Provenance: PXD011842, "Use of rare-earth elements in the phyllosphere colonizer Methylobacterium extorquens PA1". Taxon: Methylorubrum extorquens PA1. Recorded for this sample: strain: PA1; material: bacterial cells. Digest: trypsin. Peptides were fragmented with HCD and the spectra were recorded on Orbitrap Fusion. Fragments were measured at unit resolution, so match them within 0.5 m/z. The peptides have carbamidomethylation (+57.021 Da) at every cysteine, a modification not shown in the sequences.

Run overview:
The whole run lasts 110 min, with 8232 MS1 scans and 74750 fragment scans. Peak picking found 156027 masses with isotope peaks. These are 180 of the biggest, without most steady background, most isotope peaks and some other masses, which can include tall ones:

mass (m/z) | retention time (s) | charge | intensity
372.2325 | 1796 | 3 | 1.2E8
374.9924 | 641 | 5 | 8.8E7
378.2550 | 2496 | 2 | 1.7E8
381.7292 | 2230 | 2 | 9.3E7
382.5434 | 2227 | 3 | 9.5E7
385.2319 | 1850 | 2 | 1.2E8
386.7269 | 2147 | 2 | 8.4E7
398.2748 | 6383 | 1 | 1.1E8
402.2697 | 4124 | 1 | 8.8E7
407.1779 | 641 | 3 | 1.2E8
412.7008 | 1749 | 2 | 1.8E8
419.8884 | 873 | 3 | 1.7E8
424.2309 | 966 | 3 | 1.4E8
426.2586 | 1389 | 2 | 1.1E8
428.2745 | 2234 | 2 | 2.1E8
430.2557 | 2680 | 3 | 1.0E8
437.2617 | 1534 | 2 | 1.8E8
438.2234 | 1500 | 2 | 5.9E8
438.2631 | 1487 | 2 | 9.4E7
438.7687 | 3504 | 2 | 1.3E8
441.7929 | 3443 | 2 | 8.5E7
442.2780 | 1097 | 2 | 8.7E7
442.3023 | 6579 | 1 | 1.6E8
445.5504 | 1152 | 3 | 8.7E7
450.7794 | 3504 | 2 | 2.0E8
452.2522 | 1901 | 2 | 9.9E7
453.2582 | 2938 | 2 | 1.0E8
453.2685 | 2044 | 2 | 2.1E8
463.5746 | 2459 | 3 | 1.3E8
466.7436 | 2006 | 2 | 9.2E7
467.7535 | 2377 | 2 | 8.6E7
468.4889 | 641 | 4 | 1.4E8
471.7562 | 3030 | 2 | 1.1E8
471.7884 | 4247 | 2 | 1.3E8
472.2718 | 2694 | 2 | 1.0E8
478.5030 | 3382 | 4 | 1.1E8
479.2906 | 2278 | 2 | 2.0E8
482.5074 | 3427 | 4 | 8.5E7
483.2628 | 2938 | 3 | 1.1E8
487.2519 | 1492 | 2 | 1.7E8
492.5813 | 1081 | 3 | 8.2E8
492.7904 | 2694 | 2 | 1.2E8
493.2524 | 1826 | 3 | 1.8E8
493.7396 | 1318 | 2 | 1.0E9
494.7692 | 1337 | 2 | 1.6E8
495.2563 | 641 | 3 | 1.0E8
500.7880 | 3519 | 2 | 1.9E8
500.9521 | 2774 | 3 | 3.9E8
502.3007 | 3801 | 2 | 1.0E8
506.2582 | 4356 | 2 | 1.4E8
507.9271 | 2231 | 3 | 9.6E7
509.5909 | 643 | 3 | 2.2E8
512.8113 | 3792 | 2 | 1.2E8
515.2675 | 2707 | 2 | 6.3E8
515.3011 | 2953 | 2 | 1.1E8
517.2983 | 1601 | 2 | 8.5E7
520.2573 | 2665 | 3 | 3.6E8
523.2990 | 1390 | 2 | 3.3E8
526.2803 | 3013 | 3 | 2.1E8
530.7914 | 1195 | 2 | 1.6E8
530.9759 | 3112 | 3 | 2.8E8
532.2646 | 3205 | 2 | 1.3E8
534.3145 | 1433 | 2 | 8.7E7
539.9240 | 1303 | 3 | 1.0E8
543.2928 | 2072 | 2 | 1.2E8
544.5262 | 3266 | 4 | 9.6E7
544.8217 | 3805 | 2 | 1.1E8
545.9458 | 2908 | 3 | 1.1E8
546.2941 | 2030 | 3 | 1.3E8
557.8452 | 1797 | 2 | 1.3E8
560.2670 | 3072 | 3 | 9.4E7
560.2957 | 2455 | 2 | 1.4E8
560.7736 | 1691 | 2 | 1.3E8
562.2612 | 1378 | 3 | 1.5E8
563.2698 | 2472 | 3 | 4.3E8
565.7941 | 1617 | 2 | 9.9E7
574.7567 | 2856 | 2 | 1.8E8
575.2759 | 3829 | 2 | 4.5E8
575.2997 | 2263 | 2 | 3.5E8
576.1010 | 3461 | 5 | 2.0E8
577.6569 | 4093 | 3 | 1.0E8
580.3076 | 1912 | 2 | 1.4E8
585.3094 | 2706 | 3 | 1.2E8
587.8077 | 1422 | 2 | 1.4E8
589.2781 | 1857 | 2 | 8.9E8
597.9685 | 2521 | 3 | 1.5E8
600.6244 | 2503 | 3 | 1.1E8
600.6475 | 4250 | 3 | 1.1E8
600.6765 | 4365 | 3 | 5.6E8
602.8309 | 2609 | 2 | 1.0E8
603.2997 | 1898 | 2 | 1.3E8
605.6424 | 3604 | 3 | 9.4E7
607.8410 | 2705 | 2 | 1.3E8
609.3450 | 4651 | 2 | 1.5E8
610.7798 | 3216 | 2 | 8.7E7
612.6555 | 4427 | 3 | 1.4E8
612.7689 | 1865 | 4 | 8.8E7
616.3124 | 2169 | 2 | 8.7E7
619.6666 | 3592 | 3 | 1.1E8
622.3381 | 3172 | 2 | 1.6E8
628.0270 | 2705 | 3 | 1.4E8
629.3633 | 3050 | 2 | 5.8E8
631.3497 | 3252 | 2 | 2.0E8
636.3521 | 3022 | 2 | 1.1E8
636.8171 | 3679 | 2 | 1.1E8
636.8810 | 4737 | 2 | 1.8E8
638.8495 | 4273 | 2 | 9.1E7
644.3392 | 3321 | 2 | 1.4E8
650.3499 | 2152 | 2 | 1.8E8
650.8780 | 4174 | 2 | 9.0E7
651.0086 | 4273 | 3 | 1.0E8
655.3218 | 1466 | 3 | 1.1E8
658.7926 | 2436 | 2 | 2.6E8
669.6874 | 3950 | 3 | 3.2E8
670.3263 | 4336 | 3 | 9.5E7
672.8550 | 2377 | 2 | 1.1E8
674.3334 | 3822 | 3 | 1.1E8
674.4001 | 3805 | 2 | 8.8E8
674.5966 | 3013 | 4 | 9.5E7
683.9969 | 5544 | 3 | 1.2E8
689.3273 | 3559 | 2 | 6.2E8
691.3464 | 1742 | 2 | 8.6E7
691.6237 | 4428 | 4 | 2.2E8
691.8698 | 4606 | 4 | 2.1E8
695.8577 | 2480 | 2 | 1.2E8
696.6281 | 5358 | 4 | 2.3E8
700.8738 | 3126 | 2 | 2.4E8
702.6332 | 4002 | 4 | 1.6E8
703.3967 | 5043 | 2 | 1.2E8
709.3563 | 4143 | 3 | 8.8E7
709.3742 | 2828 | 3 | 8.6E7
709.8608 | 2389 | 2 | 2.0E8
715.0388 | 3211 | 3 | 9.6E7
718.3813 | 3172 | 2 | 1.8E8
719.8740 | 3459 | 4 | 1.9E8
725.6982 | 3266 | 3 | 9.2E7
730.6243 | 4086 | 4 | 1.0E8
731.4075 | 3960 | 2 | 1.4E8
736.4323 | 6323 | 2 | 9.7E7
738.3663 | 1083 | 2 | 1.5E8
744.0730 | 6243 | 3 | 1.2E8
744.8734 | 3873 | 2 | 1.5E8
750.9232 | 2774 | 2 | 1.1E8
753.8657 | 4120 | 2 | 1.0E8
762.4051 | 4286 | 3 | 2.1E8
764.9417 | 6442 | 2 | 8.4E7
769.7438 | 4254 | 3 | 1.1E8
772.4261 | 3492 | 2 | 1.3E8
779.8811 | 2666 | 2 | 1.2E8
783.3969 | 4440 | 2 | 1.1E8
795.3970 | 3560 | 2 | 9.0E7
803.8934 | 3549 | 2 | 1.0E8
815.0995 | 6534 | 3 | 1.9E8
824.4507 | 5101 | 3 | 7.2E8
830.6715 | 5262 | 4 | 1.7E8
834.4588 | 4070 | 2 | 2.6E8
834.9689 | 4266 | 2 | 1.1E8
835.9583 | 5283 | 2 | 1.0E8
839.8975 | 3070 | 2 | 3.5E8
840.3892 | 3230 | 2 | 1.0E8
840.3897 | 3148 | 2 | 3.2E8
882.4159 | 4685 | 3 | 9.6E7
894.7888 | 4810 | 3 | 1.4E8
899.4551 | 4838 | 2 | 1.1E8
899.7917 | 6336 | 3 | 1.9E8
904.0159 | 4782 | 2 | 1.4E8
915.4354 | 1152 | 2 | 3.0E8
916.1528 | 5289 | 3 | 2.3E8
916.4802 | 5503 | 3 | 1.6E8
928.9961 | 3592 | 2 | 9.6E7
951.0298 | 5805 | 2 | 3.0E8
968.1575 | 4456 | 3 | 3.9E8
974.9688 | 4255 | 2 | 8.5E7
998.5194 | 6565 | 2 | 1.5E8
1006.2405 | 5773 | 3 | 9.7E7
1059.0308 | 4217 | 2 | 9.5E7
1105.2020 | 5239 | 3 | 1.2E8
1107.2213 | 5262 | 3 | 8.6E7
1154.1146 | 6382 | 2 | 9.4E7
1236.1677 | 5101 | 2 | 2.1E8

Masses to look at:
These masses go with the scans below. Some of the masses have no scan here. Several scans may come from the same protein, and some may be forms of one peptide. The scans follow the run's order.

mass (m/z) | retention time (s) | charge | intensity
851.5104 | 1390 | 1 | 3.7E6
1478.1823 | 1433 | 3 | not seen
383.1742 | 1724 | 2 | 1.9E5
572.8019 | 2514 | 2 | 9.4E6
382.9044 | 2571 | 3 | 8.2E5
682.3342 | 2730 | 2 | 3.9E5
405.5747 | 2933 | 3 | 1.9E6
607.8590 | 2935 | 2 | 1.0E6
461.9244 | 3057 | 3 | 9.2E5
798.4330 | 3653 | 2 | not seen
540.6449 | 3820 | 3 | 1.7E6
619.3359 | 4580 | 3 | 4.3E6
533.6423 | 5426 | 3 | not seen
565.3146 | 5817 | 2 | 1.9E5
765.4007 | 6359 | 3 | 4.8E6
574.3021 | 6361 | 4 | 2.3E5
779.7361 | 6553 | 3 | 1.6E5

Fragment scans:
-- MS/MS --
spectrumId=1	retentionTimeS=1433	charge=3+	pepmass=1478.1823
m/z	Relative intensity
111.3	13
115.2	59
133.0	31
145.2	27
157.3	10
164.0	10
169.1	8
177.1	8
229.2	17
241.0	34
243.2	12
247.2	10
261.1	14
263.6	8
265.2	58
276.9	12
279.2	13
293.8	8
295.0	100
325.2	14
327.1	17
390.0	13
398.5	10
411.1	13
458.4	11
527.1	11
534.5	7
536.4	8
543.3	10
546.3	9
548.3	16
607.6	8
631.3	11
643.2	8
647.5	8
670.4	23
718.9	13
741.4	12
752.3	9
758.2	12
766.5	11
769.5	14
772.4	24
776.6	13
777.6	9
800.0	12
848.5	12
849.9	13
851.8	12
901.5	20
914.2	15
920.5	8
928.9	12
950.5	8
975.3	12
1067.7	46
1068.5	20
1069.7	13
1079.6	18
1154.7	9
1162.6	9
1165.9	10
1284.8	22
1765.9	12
Best match: not identified

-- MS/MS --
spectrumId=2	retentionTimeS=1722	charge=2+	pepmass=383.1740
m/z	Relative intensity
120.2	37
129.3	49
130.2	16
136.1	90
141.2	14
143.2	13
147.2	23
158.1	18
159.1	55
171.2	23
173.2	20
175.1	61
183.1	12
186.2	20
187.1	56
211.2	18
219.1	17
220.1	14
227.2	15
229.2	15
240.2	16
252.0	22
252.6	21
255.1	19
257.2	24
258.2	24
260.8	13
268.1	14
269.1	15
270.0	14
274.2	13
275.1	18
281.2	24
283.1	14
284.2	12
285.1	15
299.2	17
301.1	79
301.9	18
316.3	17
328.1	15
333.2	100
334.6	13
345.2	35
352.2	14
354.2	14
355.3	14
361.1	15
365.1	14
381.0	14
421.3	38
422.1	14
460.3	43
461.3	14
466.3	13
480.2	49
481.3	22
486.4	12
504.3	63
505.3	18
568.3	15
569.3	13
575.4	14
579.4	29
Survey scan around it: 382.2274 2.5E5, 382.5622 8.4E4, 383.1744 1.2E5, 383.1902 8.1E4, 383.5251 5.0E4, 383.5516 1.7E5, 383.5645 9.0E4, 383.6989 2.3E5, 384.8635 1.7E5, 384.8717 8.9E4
Best match: unknown

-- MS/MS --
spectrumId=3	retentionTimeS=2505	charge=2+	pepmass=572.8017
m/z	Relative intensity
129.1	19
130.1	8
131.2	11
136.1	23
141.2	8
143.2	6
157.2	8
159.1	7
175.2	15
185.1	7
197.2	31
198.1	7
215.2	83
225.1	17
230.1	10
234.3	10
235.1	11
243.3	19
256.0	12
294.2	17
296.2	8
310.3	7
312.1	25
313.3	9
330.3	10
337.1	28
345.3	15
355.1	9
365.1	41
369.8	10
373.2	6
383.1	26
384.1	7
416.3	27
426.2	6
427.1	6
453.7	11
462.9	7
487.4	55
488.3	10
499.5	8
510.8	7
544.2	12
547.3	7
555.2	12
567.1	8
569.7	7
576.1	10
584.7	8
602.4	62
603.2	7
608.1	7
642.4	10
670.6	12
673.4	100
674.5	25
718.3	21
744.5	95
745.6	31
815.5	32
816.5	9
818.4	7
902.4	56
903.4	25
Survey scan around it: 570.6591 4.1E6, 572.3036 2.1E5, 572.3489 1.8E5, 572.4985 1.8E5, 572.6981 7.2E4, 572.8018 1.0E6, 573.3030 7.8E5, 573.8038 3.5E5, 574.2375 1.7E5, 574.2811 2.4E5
Best match: ELSAAADAAGLR
Assignment confidence: 99%
Annotation:
175.2: y(1)
345.3: y(3)
416.3: y(4)
487.4: y(5)
602.4: y(6)
673.4: y(7)
337.1: y(7)(2+)
744.5: y(8)
815.5: y(9)
902.4: y(10)
243.3: b(2)
330.3: b(3)
157.2: y(1)-H2O
225.1: b(2)-H2O
312.1: b(3)-H2O
215.2: a(2)
373.2: a(4)
488.3: y(5) isotope
603.2: y(6) isotope
674.5: y(7) isotope
745.6: y(8) isotope
816.5: y(9) isotope
903.4: y(10) isotope

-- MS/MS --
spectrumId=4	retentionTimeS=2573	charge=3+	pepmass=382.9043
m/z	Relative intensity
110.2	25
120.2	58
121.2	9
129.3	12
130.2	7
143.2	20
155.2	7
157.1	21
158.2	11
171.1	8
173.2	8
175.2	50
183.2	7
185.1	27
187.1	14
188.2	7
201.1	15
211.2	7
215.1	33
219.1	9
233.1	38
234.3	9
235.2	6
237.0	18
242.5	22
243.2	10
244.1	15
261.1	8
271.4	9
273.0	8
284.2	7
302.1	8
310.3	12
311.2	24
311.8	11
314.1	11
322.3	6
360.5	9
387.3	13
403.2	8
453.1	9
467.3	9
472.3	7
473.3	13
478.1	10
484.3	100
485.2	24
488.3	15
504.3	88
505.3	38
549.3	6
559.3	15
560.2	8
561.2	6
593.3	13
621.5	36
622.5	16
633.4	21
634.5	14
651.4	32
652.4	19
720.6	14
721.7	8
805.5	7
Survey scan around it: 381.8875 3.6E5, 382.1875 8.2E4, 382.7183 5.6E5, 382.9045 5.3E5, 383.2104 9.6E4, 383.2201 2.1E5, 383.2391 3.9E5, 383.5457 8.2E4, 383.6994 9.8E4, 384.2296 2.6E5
Best match: LEAIVHPLVR
Assignment confidence: 99%
Annotation:
175.2: y(1)
387.3: y(3)
484.3: y(4)
621.5: y(5)
311.2: y(5)(2+)
720.6: y(6)
453.1: y(8)(2+)
243.2: b(2)
314.1: b(3)
157.1: y(1)-H2O
467.3: y(4)-NH3
215.1: a(2)
110.2: immonium H
485.2: y(4) isotope
622.5: y(5) isotope
721.7: y(6) isotope

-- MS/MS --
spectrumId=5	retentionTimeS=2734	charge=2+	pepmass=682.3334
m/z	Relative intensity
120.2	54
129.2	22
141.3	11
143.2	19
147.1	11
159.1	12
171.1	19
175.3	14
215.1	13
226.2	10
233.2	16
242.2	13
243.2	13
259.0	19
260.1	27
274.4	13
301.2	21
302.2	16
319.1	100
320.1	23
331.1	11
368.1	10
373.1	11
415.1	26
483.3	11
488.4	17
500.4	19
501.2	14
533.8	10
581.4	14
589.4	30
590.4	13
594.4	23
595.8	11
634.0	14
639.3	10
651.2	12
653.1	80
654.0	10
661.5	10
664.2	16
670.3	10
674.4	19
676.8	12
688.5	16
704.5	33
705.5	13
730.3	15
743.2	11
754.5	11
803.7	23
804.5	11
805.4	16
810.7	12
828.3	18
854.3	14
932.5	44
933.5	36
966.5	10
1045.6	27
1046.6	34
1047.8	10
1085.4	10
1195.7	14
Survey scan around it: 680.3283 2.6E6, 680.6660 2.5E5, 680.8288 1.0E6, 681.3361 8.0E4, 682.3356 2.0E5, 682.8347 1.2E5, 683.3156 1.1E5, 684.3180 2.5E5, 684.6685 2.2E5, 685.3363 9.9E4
Best match: NGFIEVDTGQQR
Assignment confidence: 99%
Annotation:
175.3: y(1)
488.4: y(4)
589.4: y(5)
704.5: y(6)
803.7: y(7)
932.5: y(8)
1045.6: y(9)
319.1: b(3)
301.2: b(3)-H2O
120.2: immonium F
590.4: y(5) isotope
705.5: y(6) isotope

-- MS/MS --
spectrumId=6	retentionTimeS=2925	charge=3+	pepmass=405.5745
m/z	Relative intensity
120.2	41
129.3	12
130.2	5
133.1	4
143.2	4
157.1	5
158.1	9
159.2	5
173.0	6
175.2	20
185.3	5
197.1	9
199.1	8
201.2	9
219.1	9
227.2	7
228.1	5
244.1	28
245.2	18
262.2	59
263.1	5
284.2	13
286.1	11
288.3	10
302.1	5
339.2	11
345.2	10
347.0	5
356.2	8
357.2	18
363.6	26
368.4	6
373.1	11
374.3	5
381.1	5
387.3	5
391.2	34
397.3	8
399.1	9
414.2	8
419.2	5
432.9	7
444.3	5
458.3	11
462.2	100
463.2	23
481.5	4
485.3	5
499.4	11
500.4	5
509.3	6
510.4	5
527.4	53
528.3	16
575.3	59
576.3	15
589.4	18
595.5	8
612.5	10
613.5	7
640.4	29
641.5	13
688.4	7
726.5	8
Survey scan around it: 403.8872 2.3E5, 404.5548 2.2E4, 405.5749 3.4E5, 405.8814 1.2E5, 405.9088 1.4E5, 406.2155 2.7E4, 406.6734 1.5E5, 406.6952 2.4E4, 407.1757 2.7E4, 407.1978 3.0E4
Best match: KDLGILLAESR
Assignment confidence: 99%
Annotation:
175.2: y(1)
262.2: y(2)
391.2: y(3)
462.2: y(4)
575.3: y(5)
288.3: y(5)(2+)
688.4: y(6)
244.1: b(2)
357.2: b(3)
414.2: b(4)
527.4: b(5)
640.4: b(6)
157.1: y(1)-H2O
158.1: y(1)-NH3
444.3: y(4)-H2O
227.2: b(2)-NH3
339.2: b(3)-H2O
397.3: b(4)-NH3
509.3: b(5)-H2O
463.2: y(4) isotope
528.3: b(5) isotope
576.3: y(5) isotope
641.5: b(6) isotope

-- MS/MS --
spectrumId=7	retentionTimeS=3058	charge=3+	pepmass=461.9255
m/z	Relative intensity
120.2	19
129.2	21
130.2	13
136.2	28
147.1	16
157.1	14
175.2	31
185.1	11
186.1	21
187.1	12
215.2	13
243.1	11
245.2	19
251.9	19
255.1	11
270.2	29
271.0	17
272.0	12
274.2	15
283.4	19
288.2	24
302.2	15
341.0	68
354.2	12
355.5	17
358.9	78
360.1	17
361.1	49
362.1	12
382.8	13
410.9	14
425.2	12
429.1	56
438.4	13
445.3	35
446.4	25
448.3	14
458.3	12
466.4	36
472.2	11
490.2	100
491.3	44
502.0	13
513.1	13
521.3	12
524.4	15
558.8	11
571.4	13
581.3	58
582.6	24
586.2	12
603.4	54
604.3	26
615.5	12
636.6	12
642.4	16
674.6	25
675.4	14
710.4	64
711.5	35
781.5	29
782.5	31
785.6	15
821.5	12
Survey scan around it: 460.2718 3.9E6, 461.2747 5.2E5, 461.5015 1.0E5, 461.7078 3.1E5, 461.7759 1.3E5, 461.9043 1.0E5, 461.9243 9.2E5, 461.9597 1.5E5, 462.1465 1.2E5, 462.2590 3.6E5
Best match: RLPVDEALESVR
Assignment confidence: 99%
Annotation:
175.2: y(1)
274.2: y(2)
361.1: y(3)
490.2: y(4)
603.4: y(5)
270.2: b(2)
466.4: b(4)
581.3: b(5)
710.4: b(6)
781.5: b(7)
157.1: y(1)-H2O
129.2: a(1)
362.1: y(3) isotope
491.3: y(4) isotope
604.3: y(5) isotope
711.5: b(6) isotope

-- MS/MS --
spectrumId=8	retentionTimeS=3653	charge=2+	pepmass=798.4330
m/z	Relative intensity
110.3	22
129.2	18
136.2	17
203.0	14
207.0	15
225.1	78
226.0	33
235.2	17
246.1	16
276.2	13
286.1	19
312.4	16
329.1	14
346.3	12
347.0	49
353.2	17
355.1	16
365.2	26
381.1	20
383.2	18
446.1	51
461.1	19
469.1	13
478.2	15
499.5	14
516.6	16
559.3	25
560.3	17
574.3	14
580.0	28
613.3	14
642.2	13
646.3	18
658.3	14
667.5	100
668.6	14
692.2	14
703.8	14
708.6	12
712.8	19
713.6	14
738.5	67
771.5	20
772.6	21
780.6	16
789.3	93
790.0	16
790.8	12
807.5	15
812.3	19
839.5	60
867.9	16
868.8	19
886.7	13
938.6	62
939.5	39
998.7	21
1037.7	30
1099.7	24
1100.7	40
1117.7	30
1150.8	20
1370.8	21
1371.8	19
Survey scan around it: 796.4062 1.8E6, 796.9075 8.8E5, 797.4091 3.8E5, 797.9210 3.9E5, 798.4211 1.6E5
Best match: CDAVLVVTAPAPVQR
Assignment confidence: 99%
Annotation:
667.5: y(6)
738.5: y(7)
839.5: y(8)
938.6: y(9)
1037.7: y(10)
1150.8: y(11)
276.2: b(2)
347.0: b(3)
446.1: b(4)
559.3: b(5)
658.3: b(6)
329.1: b(3)-H2O
789.3: prec-H2O(2+)
668.6: y(6) isotope
939.5: y(9) isotope

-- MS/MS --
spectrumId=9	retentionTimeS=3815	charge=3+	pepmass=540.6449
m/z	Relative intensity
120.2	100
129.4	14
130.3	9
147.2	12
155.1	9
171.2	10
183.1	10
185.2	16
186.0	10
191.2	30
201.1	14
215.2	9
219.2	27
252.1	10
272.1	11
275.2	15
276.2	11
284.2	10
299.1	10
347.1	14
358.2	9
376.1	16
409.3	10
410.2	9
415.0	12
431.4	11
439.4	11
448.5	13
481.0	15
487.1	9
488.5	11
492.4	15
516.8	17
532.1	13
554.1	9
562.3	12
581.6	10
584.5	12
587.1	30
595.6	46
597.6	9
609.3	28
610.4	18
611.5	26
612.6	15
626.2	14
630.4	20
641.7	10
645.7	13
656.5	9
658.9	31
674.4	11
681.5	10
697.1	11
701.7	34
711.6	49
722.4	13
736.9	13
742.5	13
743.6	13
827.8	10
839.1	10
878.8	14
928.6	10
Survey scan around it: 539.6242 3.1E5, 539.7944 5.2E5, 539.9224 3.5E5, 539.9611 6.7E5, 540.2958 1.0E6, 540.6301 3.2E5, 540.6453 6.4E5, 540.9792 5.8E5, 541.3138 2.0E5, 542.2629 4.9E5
Best match: FAIVCTNALLLEKK
Assignment confidence: 99%
Annotation:
147.2: y(1)
275.2: y(2)
630.4: y(5)
743.6: y(6)
928.6: y(8)
595.6: y(10)(2+)
701.7: y(12)(2+)
736.9: y(13)(2+)
219.2: b(2)
431.4: b(4)
439.4: b(8)(2+)
201.1: b(2)-H2O
674.4: b(6)-H2O
191.2: a(2)
120.2: immonium F

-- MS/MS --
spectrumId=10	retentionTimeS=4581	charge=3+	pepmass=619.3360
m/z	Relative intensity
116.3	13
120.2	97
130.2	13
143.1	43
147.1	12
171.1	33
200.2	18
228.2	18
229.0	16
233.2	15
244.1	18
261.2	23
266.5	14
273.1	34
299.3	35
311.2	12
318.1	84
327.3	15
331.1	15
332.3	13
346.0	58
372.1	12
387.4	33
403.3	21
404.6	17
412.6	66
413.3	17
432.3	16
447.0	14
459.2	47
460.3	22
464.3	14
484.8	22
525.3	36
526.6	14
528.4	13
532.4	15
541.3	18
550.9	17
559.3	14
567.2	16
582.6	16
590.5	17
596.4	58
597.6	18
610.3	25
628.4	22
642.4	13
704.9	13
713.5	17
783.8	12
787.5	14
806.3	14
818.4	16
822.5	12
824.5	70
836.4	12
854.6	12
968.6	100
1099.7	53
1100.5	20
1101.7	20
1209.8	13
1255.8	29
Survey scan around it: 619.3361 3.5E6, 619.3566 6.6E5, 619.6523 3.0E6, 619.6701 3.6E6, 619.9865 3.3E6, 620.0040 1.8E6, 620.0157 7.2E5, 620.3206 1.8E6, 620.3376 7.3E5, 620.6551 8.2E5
Best match: VAFLGLGVMGSPMAGHLAK
Assignment confidence: 99%
Annotation:
147.1: y(1)
525.3: y(5)
596.4: y(6)
824.5: y(8)
968.6: y(10)
484.8: y(10)(2+)
1099.7: y(11)
1255.8: y(13)
628.4: y(13)(2+)
713.5: y(15)(2+)
171.1: b(2)
318.1: b(3)
200.2: y(2)-H2O
413.3: b(4)-H2O
464.3: b(10)-H2O(2+)
143.1: a(2)
403.3: a(4)
120.2: immonium F
1100.5: y(11) isotope

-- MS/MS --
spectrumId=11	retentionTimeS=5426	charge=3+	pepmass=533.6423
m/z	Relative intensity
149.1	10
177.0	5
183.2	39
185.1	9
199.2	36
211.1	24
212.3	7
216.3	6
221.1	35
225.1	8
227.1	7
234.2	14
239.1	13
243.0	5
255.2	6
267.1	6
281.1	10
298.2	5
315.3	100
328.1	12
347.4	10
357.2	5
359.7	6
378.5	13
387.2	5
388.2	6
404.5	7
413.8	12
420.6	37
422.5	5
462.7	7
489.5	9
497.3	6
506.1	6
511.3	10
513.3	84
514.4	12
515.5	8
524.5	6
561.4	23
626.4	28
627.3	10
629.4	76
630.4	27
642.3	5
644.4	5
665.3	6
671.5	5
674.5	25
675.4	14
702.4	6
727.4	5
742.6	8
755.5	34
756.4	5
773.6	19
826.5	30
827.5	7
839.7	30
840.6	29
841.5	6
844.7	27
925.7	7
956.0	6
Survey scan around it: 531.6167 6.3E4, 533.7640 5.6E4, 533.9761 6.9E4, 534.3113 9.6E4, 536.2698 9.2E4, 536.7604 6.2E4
Best match: RAGLDIEAVLDVISK
Assignment confidence: 99%
Annotation:
234.2: y(2)
561.4: y(5)
674.5: y(6)
773.6: y(7)
387.2: y(7)(2+)
844.7: y(8)
513.3: b(5)
626.4: b(6)
755.5: b(7)
826.5: b(8)
925.7: b(9)
211.1: b(2)-NH3
267.1: b(3)-H2O
378.5: b(7)(2+) or y(7)-H2O(2+)
413.8: b(8)(2+) or y(8)-H2O(2+)
514.4: b(5) isotope
627.3: b(6) isotope
675.4: y(6) isotope
756.4: b(7) isotope

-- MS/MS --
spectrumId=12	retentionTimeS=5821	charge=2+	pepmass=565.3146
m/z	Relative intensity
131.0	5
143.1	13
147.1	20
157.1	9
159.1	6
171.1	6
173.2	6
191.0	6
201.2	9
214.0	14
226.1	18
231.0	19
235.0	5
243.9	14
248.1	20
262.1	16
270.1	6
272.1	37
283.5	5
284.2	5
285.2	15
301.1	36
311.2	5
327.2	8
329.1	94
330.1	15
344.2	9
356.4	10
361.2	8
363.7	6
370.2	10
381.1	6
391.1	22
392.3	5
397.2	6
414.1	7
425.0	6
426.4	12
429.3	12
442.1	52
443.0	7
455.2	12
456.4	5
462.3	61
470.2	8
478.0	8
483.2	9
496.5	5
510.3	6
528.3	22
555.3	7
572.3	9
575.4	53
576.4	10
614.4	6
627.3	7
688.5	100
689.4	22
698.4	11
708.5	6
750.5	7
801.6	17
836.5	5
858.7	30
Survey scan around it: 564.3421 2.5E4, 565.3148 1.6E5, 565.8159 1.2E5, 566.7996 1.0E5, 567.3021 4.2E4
Compared with scan 6, this peptide measures about 85.09 Da lighter. The peaks in common include scan 6's y(2), y(3), y(4), y(5) and y(6). Moved by the same mass: that scan's b(2) to 159.1 (b(1) here), b(3) to 272.1 (b(2) here), b(4) to 329.1 (b(3) here), b(5) to 442.1 (b(4) here), b(6) to 555.3 (b(5) here).
Best match: [Carbamyl]-DLGILLAESR
Assignment confidence: 85%
Alternatives: anything else (15%)
Annotation:
262.1: y(2)
391.1: y(3)
462.3: y(4)
575.4: y(5)
688.5: y(6)
801.6: y(7)
858.7: y(8)
159.1: b(1)
272.1: b(2)
329.1: b(3)
442.1: b(4)
555.3: b(5)
157.1: y(1)-H2O
311.2: b(3)-H2O
131.0: a(1)
301.1: a(3)
443.0: b(4) isotope
576.4: y(5) isotope
689.4: y(6) isotope

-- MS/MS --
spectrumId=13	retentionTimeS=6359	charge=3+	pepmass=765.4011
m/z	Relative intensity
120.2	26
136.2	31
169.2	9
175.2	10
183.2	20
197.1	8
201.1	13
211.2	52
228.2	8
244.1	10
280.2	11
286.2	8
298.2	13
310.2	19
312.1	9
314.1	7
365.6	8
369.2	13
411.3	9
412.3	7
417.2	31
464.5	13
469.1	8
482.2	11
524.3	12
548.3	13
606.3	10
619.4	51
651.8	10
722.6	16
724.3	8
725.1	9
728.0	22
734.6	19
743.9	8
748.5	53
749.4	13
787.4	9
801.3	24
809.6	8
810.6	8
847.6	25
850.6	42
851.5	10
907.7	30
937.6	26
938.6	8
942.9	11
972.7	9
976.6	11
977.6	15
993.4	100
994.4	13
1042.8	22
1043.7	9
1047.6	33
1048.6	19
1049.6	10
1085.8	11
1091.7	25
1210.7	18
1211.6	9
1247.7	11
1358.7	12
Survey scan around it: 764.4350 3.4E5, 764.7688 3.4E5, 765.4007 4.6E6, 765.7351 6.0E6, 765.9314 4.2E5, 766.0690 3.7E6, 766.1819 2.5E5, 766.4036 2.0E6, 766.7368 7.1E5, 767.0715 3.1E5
Best match: LPVTALVDQFYAEVEAMGGKR
Assignment confidence: 99%
Annotation:
175.2: y(1)
417.2: y(4)
548.3: y(5)
619.4: y(6)
748.5: y(7)
847.6: y(8)
976.6: y(9)
1047.6: y(10)
524.3: y(10)(2+)
1210.7: y(11)
606.3: y(11)(2+)
801.3: y(14)(2+)
850.6: y(15)(2+)
942.9: y(17)(2+)
993.4: y(18)(2+)
1042.8: y(19)(2+)
728.0: y(20)(3+)
211.2: b(2)
310.2: b(3)
411.3: b(4)
482.2: b(5)
809.6: b(8)
937.6: b(9)
1247.7: b(11)
724.3: b(13)(2+)
286.2: y(2)-NH3
734.6: y(13)-H2O(2+)
183.2: a(2)
120.2: immonium F
136.2: immonium Y
749.4: y(7) isotope
938.6: b(9) isotope
1048.6: y(10) isotope
1211.6: y(11) isotope

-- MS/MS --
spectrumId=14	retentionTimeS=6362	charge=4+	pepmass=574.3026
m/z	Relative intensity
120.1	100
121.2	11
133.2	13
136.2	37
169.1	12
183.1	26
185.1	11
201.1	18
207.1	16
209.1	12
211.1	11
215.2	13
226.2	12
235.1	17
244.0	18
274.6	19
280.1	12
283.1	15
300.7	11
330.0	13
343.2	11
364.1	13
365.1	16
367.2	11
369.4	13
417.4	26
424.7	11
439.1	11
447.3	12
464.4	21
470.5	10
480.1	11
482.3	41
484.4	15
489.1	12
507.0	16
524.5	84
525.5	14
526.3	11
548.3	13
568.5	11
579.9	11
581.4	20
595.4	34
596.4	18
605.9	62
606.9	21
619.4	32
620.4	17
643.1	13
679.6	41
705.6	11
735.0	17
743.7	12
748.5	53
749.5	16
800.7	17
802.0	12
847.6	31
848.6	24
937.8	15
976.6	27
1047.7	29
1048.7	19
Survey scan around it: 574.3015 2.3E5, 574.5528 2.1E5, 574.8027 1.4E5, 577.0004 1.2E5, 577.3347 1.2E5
Same neutral mass as scan 13, in a different charge state and at about the same time. Recurring here: scan 13's y(5), y(6), y(7), y(8), y(9), y(10), y(10)(2+) and y(11)(2+).
Best match: LPVTALVDQFYAEVEAMGGKR
Assignment confidence: 99%
Annotation:
417.4: y(4)
548.3: y(5)
619.4: y(6)
748.5: y(7)
847.6: y(8)
976.6: y(9)
489.1: y(9)(2+)
1047.7: y(10)
524.5: y(10)(2+)
605.9: y(11)(2+)
679.6: y(12)(2+)
743.7: y(13)(2+)
482.3: b(5)
595.4: b(6)
937.8: b(9)
464.4: b(5)-H2O
120.1: immonium F
136.2: immonium Y
620.4: y(6) isotope
749.5: y(7) isotope
1048.7: y(10) isotope

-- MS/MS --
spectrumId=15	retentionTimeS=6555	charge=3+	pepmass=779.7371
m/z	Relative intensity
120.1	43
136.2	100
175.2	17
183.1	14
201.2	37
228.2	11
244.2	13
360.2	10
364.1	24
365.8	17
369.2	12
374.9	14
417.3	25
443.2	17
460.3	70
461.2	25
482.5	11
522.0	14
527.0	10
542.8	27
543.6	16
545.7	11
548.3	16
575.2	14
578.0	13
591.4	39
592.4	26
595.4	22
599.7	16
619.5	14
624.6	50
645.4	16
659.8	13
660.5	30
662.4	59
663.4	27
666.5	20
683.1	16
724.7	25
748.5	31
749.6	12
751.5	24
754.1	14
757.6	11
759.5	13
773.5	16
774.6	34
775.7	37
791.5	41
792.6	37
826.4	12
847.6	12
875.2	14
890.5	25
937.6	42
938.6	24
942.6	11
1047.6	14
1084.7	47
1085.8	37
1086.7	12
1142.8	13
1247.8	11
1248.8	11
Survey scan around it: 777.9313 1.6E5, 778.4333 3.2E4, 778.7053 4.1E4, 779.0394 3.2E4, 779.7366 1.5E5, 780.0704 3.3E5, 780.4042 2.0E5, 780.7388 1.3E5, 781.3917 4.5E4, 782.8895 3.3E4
Best match: none found

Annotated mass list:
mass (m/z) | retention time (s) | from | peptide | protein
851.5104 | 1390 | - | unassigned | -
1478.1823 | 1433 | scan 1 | unassigned | -
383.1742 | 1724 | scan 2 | unassigned | -
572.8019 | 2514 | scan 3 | ELSAAADAAGLR | Putative 2-hydroxy-3-oxopropionate reductase (A0A2N9AR35)
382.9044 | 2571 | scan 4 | LEAIVHPLVR | coaE
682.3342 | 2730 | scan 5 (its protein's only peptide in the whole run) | NGFIEVDTGQQR | Orf4; putative (O05117) (rests on one peptide)
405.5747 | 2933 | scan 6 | KDLGILLAESR | Putative 2-hydroxy-3-oxopropionate reductase (A0A2N9AR35)
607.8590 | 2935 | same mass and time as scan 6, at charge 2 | KDLGILLAESR | Putative 2-hydroxy-3-oxopropionate reductase (A0A2N9AR35)
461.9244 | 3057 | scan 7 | RLPVDEALESVR | hpnH
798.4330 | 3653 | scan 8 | CDAVLVVTAPAPVQR | coaE
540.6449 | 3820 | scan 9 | FAIVCTNALLLEKK | hpnH
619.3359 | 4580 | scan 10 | VAFLGLGVMGSPMAGHLAK | Putative 2-hydroxy-3-oxopropionate reductase (A0A2N9AR35)
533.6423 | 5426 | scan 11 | RAGLDIEAVLDVISK | Putative 2-hydroxy-3-oxopropionate reductase (A0A2N9AR35)
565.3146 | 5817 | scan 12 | [Carbamyl]-DLGILLAESR | Putative 2-hydroxy-3-oxopropionate reductase (A0A2N9AR35)
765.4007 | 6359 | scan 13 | LPVTALVDQFYAEVEAMGGKR | Putative 2-hydroxy-3-oxopropionate reductase (A0A2N9AR35)
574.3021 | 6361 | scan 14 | LPVTALVDQFYAEVEAMGGKR | Putative 2-hydroxy-3-oxopropionate reductase (A0A2N9AR35)
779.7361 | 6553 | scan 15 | unassigned | -

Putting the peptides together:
- Scans 3, 6, 10, 11, 12, 13 and 14: 6 peptides of Putative 2-hydroxy-3-oxopropionate reductase (TK0001_3150, A0A2N9AR35, Methylorubrum extorquens). These scans cover residues 4-22, 105-116, 195-209, 240-250 and 256-276 of its 288 residues.
- Scans 4 and 8: 2 peptides of Dephospho-CoA kinase (coaE, B7KUC4, Methylorubrum extorquens). These scans cover residues 91-100 and 132-146 of its 217 residues.
- Scans 7 and 9: 2 peptides of Adenosyl-hopene transferase HpnH (hpnH, A0A1S1P3Y7, Methylorubrum extorquens). These scans cover residues 58-69 and 102-115 of its 387 residues.